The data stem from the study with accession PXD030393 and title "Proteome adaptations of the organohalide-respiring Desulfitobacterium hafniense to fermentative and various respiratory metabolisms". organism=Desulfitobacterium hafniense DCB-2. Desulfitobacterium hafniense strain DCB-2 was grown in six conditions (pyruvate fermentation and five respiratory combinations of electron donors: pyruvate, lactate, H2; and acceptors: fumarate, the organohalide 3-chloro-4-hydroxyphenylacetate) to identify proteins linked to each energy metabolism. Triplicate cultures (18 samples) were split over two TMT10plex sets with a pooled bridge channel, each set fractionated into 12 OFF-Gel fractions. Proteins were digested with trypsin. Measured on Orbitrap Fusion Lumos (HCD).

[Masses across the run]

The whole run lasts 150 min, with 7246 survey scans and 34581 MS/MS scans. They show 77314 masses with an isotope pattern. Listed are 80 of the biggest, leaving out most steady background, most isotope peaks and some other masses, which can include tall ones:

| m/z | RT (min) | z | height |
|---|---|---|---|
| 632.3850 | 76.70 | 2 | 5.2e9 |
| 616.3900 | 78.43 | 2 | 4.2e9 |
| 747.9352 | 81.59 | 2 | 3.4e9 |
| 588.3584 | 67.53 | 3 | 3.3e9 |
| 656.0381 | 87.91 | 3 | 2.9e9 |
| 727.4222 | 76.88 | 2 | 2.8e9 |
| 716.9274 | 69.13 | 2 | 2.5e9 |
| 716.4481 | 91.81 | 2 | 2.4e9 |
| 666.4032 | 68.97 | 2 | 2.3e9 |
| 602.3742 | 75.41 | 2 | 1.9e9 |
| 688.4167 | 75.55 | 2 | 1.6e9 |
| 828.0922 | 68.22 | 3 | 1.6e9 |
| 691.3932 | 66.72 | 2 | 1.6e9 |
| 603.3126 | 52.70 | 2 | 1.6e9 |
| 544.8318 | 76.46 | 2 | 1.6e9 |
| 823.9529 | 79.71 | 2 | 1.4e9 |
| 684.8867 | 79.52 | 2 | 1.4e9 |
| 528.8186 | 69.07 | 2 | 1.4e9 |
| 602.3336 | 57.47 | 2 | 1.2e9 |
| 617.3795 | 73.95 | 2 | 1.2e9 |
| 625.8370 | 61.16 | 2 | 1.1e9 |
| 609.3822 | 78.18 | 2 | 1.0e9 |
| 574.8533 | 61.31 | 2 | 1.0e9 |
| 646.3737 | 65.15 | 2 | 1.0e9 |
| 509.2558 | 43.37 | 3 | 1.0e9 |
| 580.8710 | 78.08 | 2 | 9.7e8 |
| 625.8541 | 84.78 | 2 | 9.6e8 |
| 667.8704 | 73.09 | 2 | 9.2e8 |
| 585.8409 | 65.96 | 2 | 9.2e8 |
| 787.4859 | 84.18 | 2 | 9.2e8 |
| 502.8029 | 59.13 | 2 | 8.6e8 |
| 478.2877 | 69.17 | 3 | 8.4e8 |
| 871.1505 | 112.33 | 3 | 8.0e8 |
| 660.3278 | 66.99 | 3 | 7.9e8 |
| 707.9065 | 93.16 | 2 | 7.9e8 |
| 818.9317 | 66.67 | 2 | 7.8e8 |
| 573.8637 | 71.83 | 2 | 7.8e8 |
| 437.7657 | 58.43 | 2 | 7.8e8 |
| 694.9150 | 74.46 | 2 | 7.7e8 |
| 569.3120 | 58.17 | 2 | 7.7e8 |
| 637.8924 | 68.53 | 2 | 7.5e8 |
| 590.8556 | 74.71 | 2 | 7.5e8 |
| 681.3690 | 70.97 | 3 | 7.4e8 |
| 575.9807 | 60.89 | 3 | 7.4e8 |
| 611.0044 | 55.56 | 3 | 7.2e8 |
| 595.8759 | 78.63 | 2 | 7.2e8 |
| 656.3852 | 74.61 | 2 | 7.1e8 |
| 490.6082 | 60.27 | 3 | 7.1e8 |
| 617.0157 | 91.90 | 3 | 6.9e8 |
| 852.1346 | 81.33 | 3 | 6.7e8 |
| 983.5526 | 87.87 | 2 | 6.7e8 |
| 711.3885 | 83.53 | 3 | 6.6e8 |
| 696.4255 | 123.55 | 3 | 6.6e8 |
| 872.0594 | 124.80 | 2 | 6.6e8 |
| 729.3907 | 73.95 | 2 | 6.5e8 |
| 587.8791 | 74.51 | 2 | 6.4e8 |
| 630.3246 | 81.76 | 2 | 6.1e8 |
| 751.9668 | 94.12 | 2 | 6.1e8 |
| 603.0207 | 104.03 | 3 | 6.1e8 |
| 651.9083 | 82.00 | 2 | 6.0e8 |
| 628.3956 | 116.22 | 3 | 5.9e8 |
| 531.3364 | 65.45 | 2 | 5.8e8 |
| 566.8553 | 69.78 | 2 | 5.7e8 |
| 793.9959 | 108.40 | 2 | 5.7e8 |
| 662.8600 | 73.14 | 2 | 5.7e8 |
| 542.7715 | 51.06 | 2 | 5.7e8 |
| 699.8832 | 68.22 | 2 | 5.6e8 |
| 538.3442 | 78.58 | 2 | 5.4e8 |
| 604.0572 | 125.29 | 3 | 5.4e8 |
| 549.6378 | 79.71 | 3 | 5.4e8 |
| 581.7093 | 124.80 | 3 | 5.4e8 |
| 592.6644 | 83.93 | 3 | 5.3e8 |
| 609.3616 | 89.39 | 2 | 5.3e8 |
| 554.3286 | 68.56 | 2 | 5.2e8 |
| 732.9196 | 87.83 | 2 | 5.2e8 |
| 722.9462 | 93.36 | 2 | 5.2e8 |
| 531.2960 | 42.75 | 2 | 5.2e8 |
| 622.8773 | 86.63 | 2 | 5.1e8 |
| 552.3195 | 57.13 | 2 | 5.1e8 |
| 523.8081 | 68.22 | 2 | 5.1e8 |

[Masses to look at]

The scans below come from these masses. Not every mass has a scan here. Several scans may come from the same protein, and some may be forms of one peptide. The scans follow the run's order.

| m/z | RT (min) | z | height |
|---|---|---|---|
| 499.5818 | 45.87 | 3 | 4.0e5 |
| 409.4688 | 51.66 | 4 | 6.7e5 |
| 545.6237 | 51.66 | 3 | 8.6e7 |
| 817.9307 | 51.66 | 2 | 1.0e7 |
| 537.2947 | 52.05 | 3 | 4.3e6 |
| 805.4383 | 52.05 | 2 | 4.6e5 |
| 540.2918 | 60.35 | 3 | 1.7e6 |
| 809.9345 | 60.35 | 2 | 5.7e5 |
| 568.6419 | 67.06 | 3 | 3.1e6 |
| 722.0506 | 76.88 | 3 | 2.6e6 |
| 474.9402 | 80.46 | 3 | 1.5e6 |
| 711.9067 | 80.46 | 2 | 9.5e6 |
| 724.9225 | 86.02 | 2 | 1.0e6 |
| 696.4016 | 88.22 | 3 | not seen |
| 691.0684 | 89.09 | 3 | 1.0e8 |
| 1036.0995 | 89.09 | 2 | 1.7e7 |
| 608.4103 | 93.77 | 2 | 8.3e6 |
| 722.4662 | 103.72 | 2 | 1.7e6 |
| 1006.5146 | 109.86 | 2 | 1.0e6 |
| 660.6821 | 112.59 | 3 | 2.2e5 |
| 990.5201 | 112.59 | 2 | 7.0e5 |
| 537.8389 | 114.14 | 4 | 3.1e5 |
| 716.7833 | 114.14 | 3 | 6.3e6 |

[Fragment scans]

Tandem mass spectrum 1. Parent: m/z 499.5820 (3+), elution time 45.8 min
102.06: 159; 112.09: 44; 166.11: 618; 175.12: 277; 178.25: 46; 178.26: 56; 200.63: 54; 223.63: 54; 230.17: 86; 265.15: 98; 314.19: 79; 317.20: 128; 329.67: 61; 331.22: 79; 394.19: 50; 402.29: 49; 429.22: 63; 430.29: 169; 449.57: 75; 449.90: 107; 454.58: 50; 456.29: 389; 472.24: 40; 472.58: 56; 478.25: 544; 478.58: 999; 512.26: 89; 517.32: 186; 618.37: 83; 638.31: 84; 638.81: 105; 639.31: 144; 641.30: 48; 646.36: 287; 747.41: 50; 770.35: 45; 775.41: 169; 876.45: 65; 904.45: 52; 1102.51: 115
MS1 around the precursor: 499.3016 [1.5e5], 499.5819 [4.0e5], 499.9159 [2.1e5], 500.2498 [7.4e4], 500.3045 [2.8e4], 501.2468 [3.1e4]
First choice: [TMT6plex]-SLSEEEM[Oxidation]DRR
Posterior probability: 99%
Protein: Quinolinate synthase (nadA, B8FY93)
Assignments:
102.06: Imm-E
112.09: Imm-R-NH3
166.11: y2 2+
175.12: y1
223.63: y3 2+
230.17: cleaved tag
314.19: y2-NH3
317.20: b1
331.22: y2
402.29: a2
429.22: y3-NH3
430.29: b2
478.25: parent-CH4SO 3+
517.32: b3
618.37: a4
646.36: b4
747.41: a5
775.41: b5
876.45: a6
904.45: b6
1102.51: b8-CH4SO

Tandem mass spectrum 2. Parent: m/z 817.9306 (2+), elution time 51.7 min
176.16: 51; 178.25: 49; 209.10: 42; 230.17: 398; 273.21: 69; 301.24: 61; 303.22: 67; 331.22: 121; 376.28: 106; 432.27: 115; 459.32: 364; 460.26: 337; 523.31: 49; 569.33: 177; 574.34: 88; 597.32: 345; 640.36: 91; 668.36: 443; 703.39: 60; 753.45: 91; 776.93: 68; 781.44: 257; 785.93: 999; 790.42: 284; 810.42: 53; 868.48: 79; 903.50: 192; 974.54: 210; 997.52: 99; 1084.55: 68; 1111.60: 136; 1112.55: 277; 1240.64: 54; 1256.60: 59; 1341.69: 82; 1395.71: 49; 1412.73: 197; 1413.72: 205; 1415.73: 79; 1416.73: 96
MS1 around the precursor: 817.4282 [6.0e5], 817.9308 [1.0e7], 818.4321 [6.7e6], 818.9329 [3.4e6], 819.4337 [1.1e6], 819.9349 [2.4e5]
First choice: [TMT6plex]-TEHAISEDM[Oxidation]K[TMT6plex]
Posterior probability: 99%
Protein: CTP synthase (pyrG, Q24MK9)
Assignments:
230.17: cleaved tag
303.22: a1
331.22: b1
376.28: y1
432.27: a2
459.32: y2-CH4SO
460.26: b2
523.31: y2
569.33: a3
574.34: y3-CH4SO
597.32: b3
640.36: a4
668.36: b4
703.39: y4-CH4SO
753.45: a5
781.44: b5
785.93: parent-CH4SO 2+
790.42: y5-CH4SO
868.48: b6
903.50: y6-CH4SO
974.54: y7-CH4SO
997.52: b7
1084.55: a8
1111.60: y8-CH4SO
1112.55: b8
1240.64: y9-CH4SO

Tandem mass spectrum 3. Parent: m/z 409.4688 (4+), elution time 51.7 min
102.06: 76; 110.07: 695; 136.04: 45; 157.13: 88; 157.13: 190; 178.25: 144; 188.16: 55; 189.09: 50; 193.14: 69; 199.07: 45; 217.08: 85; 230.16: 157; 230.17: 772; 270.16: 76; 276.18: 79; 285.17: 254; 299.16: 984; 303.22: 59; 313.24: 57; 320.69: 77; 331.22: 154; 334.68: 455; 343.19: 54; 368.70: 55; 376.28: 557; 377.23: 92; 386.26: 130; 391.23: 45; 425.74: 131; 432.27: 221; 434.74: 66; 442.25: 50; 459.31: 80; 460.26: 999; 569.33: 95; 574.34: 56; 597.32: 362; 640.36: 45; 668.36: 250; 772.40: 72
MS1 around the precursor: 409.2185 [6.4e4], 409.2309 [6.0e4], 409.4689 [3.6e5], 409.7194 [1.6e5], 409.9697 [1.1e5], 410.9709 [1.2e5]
Same neutral mass as scan 2, at another charge and at about the same time. The peaks in common include that scan's b1, b2, b3, b4 and y1.
First choice: [TMT6plex]-TEHAISEDM[Oxidation]K[TMT6plex]
Posterior probability: 99%
Protein: CTP synthase (pyrG, Q24MK9)
Assignments:
102.06: Imm-E
110.07: Imm-H
189.09: internal SE-CO
199.07: internal SE-H2O
217.08: internal SE
230.17: cleaved tag
299.16: b3 2+
303.22: a1
331.22: b1
334.68: b4 2+
376.28: y1
391.23: b5 2+
425.74: b6-H2O 2+
432.27: a2
434.74: b6 2+
442.25: b2-H2O
459.31: y2-CH4SO
460.26: b2
569.33: a3
574.34: y3-CH4SO
597.32: b3
640.36: a4
668.36: b4

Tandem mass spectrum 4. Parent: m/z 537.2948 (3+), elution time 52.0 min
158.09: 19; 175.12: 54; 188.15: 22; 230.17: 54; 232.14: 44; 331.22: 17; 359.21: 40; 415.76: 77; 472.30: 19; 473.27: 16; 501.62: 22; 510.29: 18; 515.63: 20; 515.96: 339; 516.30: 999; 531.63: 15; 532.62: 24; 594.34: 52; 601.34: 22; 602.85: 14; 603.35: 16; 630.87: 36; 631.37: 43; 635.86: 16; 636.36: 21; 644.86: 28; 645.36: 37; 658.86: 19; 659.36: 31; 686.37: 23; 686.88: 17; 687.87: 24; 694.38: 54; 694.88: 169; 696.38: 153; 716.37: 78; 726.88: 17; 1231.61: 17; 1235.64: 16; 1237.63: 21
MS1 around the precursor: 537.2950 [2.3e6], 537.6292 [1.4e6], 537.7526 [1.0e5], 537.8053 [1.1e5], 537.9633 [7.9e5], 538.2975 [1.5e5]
First choice: [TMT6plex]-EIEDK[TMT6plex]GGTM[Oxidation]R
Posterior probability: 90%
Protein: CTP synthase (pyrG, Q24MK9)
Assignments:
158.09: y1-NH3
175.12: y1
230.17: cleaved tag
331.22: a1
359.21: b1
472.30: b2
515.96: parent-CH4SO 3+
594.34: b7 2+
601.34: b3
635.86: b8-H2O 2+
636.36: b8-H2O 2+ 13C
644.86: b8 2+
645.36: b8 2+ 13C
716.37: b4

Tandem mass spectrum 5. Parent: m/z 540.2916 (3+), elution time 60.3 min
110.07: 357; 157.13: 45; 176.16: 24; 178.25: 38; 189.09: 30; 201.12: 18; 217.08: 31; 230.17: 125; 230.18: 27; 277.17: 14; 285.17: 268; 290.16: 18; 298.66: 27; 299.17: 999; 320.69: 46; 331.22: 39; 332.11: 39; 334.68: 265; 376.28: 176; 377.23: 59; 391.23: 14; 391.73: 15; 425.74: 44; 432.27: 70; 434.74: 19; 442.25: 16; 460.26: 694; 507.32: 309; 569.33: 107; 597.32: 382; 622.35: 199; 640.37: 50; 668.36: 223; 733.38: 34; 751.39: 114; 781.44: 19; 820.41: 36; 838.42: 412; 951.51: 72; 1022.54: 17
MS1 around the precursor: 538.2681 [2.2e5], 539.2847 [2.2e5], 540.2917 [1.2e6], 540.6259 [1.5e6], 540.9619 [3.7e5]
Relative to scan 3, the neutral mass is about 15.99 Da lighter. The peaks in common include scan 3's b2, b3, b3 2+, b4, b4 2+, b5 2+, b6 2+ and y1.
First choice: [TMT6plex]-TEHAISEDMK[TMT6plex]
Posterior probability: 99%
Protein: CTP synthase (pyrG, Q24MK9)
Assignments:
110.07: Imm-H
189.09: internal SE-CO
201.12: internal IS
217.08: internal SE
230.17: cleaved tag
290.16: b3-H2O 2+
299.17: b3 2+
331.22: b1
332.11: internal SED
334.68: b4 2+
376.28: y1
391.23: b5 2+
425.74: b6-H2O 2+
432.27: a2
434.74: b6 2+
442.25: b2-H2O
460.26: b2
507.32: y2
569.33: a3
597.32: b3
622.35: y3
640.37: a4
668.36: b4
733.38: y4-H2O
751.39: y4
781.44: b5
820.41: y5-H2O
838.42: y5
951.51: y6
1022.54: y7

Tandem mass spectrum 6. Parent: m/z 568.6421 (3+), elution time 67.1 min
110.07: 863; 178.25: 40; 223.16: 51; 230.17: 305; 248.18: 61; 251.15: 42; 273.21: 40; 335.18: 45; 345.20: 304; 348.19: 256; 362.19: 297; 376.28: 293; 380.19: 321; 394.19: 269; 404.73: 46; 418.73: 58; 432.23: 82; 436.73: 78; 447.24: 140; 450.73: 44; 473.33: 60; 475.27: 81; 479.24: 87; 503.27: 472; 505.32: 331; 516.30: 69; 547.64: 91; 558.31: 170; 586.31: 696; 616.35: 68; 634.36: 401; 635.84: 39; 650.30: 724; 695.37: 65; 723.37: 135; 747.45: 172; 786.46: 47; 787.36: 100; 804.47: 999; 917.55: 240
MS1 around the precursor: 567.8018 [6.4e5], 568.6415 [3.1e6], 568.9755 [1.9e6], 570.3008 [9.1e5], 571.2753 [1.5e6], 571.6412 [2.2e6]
First choice: [TMT6plex]-N[Deamidated]SAM[Oxidation]HLGLEEK[TMT6plex]
Posterior probability: 99%
Protein: Quinolinate synthase (nadA, B8FY93)
Assignments:
110.07: Imm-H
223.16: internal HL-CO
230.17: cleaved tag
251.15: internal HL
345.20: b1
376.28: y1
394.19: b5 2+
432.23: b2
450.73: b6 2+
475.27: a3
479.24: b7 2+
503.27: b3
505.32: y2
586.31: b4-CH4SO
616.35: y3-H2O
634.36: y3
650.30: b4
723.37: b5-CH4SO
747.45: y4
786.46: y5-H2O
787.36: b5
804.47: y5
917.55: y6

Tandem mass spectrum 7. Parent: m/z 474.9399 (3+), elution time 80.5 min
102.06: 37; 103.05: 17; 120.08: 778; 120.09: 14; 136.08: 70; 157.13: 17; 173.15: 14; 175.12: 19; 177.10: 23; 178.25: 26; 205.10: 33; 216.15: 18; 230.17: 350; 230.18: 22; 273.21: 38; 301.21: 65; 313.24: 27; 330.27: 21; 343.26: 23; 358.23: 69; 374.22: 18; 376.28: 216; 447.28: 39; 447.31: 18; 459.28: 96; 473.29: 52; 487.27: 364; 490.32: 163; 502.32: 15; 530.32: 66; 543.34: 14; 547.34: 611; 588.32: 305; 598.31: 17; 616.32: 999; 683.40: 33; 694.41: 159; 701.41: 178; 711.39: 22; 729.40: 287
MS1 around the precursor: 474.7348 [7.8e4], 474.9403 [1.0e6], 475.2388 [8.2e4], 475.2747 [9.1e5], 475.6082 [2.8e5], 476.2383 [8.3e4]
First choice: [TMT6plex]-AGEELFGNK[TMT6plex]
Posterior probability: 99%
Protein: Transcriptional regulator, TetR family (Dhaf_4242, B8FUH9)
Assignments:
102.06: Imm-E
120.08: Imm-F
177.10: internal FG-CO
205.10: internal FG
230.17: cleaved tag
273.21: a1
301.21: b1
358.23: b2
376.28: y1
459.28: a3
473.29: y2-NH3
487.27: b3
490.32: y2
530.32: y3-NH3
547.34: y3
588.32: a4
598.31: b4-H2O
616.32: b4
694.41: y4
701.41: a5
711.39: b5-H2O
729.40: b5

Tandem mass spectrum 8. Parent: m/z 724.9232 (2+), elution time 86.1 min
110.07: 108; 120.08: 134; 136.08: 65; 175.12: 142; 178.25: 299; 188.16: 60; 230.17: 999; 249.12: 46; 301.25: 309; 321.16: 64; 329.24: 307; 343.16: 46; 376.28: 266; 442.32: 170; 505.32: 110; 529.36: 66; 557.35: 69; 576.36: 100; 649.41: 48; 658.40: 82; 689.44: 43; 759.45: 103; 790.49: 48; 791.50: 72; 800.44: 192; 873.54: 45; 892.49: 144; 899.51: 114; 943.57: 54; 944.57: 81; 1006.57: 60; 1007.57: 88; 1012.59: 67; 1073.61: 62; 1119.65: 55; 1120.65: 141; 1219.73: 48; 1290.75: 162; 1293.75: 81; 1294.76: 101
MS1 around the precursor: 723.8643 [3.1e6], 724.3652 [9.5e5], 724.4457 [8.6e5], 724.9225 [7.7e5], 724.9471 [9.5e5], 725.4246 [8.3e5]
First choice: [TMT6plex]-VIDNEVIVYR
Posterior probability: 99%
Protein: Addiction module toxin, RelE/StbE family (Dhaf_3876, B8FSA4)
Assignments:
136.08: Imm-Y
175.12: y1
230.17: cleaved tag
301.25: a1
321.16: y2-NH3
329.24: b1
343.16: internal IDN
442.32: b2
529.36: a3
557.35: b3
649.41: y5
800.44: b5
892.49: y7
899.51: b6
1012.59: b7
Further peaks fit a co-eluting peptide: [TMT6plex]-VLSETLAEK[TMT6plex], 2+, precursor 724.45. Ions: y1 376.28, y2 505.32, y3 576.36, b4 658.40, y4 689.44, b5 759.45, y5 790.49, b7 943.57, y7 1006.57, y8 1119.65

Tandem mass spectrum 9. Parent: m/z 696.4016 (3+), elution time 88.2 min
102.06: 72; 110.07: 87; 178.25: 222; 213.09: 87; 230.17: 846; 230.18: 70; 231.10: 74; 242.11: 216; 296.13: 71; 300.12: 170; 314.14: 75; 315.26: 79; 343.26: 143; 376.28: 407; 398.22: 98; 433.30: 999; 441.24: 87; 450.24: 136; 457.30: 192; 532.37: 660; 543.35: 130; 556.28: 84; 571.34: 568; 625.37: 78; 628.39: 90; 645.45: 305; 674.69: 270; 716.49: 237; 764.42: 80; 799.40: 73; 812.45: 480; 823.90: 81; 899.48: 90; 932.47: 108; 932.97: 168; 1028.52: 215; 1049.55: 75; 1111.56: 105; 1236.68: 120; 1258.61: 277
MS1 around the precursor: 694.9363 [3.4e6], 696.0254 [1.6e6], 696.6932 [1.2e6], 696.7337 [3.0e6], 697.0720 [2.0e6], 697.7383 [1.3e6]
First choice: [TMT6plex]-INNP[Oxidation]QSETEIAIVGK[TMT6plex]
Posterior probability: 75%
Protein: CTP synthase (pyrG, Q24MK9), if the peptide is right
Assignments:
102.06: Imm-E
213.09: internal ET-H2O
230.17: cleaved tag
231.10: internal ET
242.11: internal P[Oxidation]Q
315.26: a1
343.26: b1
376.28: y1
433.30: y2
457.30: b2
532.37: y3
543.35: a3
571.34: b3
645.45: y4
716.49: y5
812.45: b5
899.48: b6
1028.52: b7
1111.56: b8-H2O
1258.61: b9

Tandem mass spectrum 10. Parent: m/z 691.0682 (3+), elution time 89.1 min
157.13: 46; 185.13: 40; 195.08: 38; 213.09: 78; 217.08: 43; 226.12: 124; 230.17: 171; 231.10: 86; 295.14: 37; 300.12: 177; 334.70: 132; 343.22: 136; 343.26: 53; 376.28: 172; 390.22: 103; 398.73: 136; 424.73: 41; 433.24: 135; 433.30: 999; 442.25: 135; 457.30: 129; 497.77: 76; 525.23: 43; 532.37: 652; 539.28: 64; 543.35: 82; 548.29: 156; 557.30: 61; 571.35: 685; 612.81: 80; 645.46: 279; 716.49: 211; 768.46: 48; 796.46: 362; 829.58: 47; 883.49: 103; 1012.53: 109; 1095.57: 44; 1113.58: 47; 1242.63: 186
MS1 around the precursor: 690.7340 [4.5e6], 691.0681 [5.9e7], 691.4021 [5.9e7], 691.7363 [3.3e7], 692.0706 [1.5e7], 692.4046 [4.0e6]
First choice: [TMT6plex]-INNPQSETEIAIVGK[TMT6plex]
Posterior probability: 99%
Protein: CTP synthase (pyrG, Q24MK9)
Assignments:
157.13: internal IA-CO
185.13: internal IA
213.09: internal ET-H2O
217.08: internal SE
226.12: internal PQ
230.17: cleaved tag
231.10: internal ET
343.26: b1
376.28: y1
433.30: y2
457.30: b2
532.37: y3
543.35: a3
571.35: b3
645.46: y4
716.49: y5
768.46: a5
796.46: b5
829.58: y6
883.49: b6
1012.53: b7
1095.57: b8-H2O
1113.58: b8
1242.63: b9

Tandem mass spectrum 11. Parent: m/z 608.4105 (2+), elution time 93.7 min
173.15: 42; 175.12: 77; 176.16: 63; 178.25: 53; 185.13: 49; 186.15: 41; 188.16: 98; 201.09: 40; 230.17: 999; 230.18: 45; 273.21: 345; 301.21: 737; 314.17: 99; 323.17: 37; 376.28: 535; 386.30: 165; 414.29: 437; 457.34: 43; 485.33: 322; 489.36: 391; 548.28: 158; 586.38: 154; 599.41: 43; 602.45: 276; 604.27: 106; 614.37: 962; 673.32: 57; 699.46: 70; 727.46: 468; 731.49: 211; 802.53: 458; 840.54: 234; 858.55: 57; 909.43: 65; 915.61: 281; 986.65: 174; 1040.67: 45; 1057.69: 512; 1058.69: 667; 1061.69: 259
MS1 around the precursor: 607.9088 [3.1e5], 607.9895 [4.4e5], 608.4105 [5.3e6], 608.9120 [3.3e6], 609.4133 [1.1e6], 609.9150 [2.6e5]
First choice: [TMT6plex]-AIAEILK[TMT6plex]
Posterior probability: 95%
Other possibilities: [TMT6plex]-ALAEILK[TMT6plex] 5%
Protein: Small ribosomal subunit protein uS8 (rpsH, B8G1Y0)
Assignments under the best match:
185.13: internal IA
201.09: internal AE
230.17: cleaved tag
273.21: a1
301.21: b1
314.17: internal IAE
376.28: y1
386.30: a2
414.29: b2
457.34: a3
485.33: b3
489.36: y2
586.38: a4
599.41: parent-H2O 2+
602.45: y3
614.37: b4
699.46: a5
727.46: b5
731.49: y4
802.53: y5
840.54: b6
915.61: y6

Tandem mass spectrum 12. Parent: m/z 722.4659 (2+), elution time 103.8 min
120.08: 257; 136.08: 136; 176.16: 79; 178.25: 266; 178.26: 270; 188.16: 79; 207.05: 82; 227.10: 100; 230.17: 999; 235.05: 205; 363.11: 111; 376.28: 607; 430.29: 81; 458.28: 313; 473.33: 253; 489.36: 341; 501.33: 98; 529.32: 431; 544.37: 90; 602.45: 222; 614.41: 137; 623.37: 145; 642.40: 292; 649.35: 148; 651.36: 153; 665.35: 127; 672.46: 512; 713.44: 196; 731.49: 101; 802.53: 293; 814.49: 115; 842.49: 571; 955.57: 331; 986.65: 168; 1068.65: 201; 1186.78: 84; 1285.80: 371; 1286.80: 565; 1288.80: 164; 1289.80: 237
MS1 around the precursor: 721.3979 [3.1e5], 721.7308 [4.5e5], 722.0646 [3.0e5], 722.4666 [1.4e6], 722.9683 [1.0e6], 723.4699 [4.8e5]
Relative to scan 11, the neutral mass is about 228.11 Da heavier. Shared peaks include that scan's y1, y2, y3, y4 and y5. Shifted by that mass: that scan's b1 to 529.32 (b2 here), b2 to 642.40 (b3 here), b3 to 713.44 (b4 here), b4 to 842.49 (b5 here), b5 to 955.57 (b6 here).
First choice: [TMT6plex]-K[Succinyl]AIAEILK[TMT6plex]
Posterior probability: 90%
Protein: Small ribosomal subunit protein uS8 (rpsH, B8G1Y0)
Assignments:
230.17: cleaved tag
376.28: y1
430.29: a1
458.28: b1
489.36: y2
501.33: a2
529.32: b2
602.45: y3
614.41: a3
642.40: b3
713.44: b4
731.49: y4
802.53: y5
814.49: a5
842.49: b5
955.57: b6
986.65: y7
1068.65: b7

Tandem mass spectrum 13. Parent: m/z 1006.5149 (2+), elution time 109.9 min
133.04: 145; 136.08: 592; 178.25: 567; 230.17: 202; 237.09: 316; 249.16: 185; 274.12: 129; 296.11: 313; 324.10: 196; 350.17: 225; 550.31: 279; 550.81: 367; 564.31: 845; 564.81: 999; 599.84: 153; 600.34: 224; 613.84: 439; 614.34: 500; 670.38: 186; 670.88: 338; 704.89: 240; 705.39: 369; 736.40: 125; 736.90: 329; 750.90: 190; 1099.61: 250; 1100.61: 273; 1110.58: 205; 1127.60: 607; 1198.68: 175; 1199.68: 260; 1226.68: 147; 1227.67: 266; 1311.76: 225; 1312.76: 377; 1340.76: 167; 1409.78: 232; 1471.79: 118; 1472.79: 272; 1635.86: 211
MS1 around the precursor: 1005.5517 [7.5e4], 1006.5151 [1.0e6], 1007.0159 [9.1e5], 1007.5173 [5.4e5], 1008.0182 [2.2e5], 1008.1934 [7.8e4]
First choice: [TMT6plex]-ARQEGLGGEVLC[Carbamidomethyl]YIW[Dioxidation]
Posterior probability: 40%
Protein: Small ribosomal subunit protein uS8 (rpsH, B8G1Y0), if the peptide is right
Assignments:
133.04: Imm-C(cam)
136.08: Imm-Y
230.17: cleaved tag
237.09: y1
350.17: y2
564.31: b9 2+
564.81: b9 2+ 13C
613.84: b10 2+
614.34: b10 2+ 13C
670.38: b11 2+
1099.61: a9
1100.61: a9 13C
1110.58: b9-NH3
1127.60: b9
1198.68: a10
1226.68: b10

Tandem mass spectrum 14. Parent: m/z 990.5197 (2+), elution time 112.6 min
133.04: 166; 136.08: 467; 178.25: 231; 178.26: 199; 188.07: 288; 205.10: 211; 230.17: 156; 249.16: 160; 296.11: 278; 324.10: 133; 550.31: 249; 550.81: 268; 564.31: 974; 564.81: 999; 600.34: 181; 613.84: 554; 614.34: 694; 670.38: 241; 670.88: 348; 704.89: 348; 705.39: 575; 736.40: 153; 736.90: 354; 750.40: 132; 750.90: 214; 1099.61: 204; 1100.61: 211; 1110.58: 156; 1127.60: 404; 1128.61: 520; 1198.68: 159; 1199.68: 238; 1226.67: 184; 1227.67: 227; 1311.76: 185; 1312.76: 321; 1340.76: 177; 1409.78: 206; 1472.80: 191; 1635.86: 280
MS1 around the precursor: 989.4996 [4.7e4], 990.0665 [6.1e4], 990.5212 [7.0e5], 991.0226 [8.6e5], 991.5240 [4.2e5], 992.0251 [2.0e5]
First choice: [TMT6plex]-ARQEGLGGEVLC[Carbamidomethyl]YIW
Posterior probability: 85%
Protein: Small ribosomal subunit protein uS8 (rpsH, B8G1Y0)
Assignments:
133.04: Imm-C(cam)
136.08: Imm-Y
205.10: y1
230.17: cleaved tag
564.31: b9 2+
564.81: b9 2+ 13C
613.84: b10 2+
614.34: b10 2+ 13C
670.38: b11 2+
670.88: b11 2+ 13C
750.40: b12 2+
750.90: b12 2+ 13C
1099.61: a9
1100.61: a9 13C
1110.58: b9-NH3
1127.60: b9
1128.61: b9 13C
1198.68: a10
1226.67: b10
1227.67: b10 13C

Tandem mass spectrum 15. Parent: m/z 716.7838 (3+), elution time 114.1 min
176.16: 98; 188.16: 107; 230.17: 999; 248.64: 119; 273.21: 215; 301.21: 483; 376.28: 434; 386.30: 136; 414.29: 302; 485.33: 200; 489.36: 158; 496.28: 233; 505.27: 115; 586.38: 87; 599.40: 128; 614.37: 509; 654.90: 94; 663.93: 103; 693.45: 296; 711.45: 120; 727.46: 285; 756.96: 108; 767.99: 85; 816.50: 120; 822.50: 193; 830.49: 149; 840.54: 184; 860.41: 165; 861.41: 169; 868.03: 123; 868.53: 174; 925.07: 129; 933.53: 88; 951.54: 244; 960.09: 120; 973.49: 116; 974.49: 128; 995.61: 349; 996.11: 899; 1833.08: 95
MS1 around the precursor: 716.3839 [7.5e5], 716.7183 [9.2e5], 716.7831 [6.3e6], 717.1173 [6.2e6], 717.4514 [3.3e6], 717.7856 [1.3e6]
Against scan 11, the neutral mass is about 932.52 Da heavier. Recurring here: that scan's b1, b2, b3, b4, b5, b6, y1 and y2.
First choice: [TMT6plex]-AIAEILK[TMT6plex]EEGFIK[TMT6plex]
Posterior probability: 99%
Protein: Small ribosomal subunit protein uS8 (rpsH, B8G1Y0)
Assignments:
230.17: cleaved tag
273.21: a1
301.21: b1
376.28: y1
386.30: a2
414.29: b2
485.33: b3
489.36: y2
586.38: a4
599.40: b7 2+
614.37: b4
654.90: y7 2+
663.93: b8 2+
693.45: y4
711.45: y8 2+
727.46: b5
756.96: b10 2+
767.99: y9 2+
822.50: y5
830.49: b11 2+
840.54: b6
868.03: y11 2+
868.53: y11 2+ 13C
933.53: y6-H2O
951.54: y6

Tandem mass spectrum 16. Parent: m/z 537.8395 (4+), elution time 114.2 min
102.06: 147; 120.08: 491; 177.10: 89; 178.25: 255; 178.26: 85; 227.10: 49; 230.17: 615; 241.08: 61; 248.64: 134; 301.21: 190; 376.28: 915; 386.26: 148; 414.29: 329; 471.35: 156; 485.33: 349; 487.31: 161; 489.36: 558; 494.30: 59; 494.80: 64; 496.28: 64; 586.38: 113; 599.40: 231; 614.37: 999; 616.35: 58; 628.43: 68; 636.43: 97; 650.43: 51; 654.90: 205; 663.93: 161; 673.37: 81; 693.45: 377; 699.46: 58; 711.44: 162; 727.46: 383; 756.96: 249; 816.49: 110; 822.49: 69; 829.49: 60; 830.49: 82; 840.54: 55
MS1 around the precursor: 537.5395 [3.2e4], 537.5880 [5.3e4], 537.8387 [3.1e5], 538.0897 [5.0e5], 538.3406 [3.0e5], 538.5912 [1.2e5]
Same neutral mass as scan 15, at another charge and at about the same time. The peaks in common include scan 15's b10 2+, b11 2+, y1, y2, y4, y5, y7 2+ and y8 2+.
First choice: [TMT6plex]-AIAEILK[TMT6plex]EEGFIK[TMT6plex]
Posterior probability: 99%
Protein: Small ribosomal subunit protein uS8 (rpsH, B8G1Y0)
Assignments:
102.06: Imm-E
120.08: Imm-F
230.17: cleaved tag
301.21: b1
376.28: y1
414.29: b2
471.35: y2-H2O
485.33: b3
487.31: internal K[TMT6plex]E
489.36: y2
586.38: a4
599.40: b7 2+
614.37: b4
616.35: internal K[TMT6plex]EE
636.43: y3
654.90: y7 2+
663.93: b8 2+
673.37: internal K[TMT6plex]EEG
693.45: y4
699.46: a5
711.44: y8 2+
727.46: b5
756.96: b10 2+
822.49: y5
830.49: b11 2+
840.54: b6

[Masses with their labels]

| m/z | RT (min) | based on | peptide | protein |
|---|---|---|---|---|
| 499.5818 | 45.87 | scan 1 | [TMT6plex]-SLSEEEM[Oxidation]DRR | nadA |
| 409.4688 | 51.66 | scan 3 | [TMT6plex]-TEHAISEDM[Oxidation]K[TMT6plex] | pyrG |
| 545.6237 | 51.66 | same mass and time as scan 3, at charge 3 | [TMT6plex]-TEHAISEDM[Oxidation]K[TMT6plex] | pyrG |
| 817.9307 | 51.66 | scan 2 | [TMT6plex]-TEHAISEDM[Oxidation]K[TMT6plex] | pyrG |
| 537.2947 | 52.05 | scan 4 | [TMT6plex]-EIEDK[TMT6plex]GGTM[Oxidation]R | pyrG |
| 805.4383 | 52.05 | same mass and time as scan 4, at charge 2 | [TMT6plex]-EIEDK[TMT6plex]GGTM[Oxidation]R | pyrG |
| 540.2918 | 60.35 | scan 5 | [TMT6plex]-TEHAISEDMK[TMT6plex] | pyrG |
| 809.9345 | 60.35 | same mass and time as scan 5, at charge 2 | [TMT6plex]-TEHAISEDMK[TMT6plex] | pyrG |
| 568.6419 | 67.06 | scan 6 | [TMT6plex]-N[Deamidated]SAM[Oxidation]HLGLEEK[TMT6plex] | nadA |
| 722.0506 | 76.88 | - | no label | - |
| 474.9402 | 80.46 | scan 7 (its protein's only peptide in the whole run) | [TMT6plex]-AGEELFGNK[TMT6plex] | Transcriptional regulator, TetR family (B8FUH9) (rests on one peptide) |
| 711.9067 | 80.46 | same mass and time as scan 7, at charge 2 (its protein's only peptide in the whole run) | [TMT6plex]-AGEELFGNK[TMT6plex] | Transcriptional regulator, TetR family (B8FUH9) (rests on one peptide) |
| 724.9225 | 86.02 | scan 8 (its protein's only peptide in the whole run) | [TMT6plex]-VIDNEVIVYR | Addiction module toxin, RelE/StbE family (B8FSA4) (rests on one peptide) |
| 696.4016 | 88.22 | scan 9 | [TMT6plex]-INNP[Oxidation]QSETEIAIVGK[TMT6plex] (uncertain) | pyrG, if the peptide is right |
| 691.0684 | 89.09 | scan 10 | [TMT6plex]-INNPQSETEIAIVGK[TMT6plex] | pyrG |
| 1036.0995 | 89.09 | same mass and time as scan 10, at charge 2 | [TMT6plex]-INNPQSETEIAIVGK[TMT6plex] | pyrG |
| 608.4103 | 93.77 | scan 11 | [TMT6plex]-AIAEILK[TMT6plex] | rpsH |
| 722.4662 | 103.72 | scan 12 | [TMT6plex]-K[Succinyl]AIAEILK[TMT6plex] | rpsH |
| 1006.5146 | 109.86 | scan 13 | [TMT6plex]-ARQEGLGGEVLC[Carbamidomethyl]YIW[Dioxidation] (only a guess) | rpsH, if the peptide is right |
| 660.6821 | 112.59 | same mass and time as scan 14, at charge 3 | [TMT6plex]-ARQEGLGGEVLC[Carbamidomethyl]YIW | rpsH |
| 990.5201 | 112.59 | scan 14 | [TMT6plex]-ARQEGLGGEVLC[Carbamidomethyl]YIW | rpsH |
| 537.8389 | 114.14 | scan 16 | [TMT6plex]-AIAEILK[TMT6plex]EEGFIK[TMT6plex] | rpsH |
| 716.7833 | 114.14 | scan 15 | [TMT6plex]-AIAEILK[TMT6plex]EEGFIK[TMT6plex] | rpsH |

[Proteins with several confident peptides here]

- Scans 1 and 6: 2 peptides of Quinolinate synthase (nadA, B8FY93). These scans cover residues 14-23 and 183-193 of its 360 residues.
- Scans 2, 3, 4, 5 and 10: 3 peptides of CTP synthase (pyrG, Q24MK9). These scans cover residues 213-222, 284-298 and 423-432 of its 532 residues. Scan 9 may belong here too.
- Scans 11, 12, 14, 15 and 16: 4 peptides of Small ribosomal subunit protein uS8 (rpsH, B8G1Y0). These scans cover residues 34-47 and 118-132 of its 132 residues. Scan 13 may belong here too.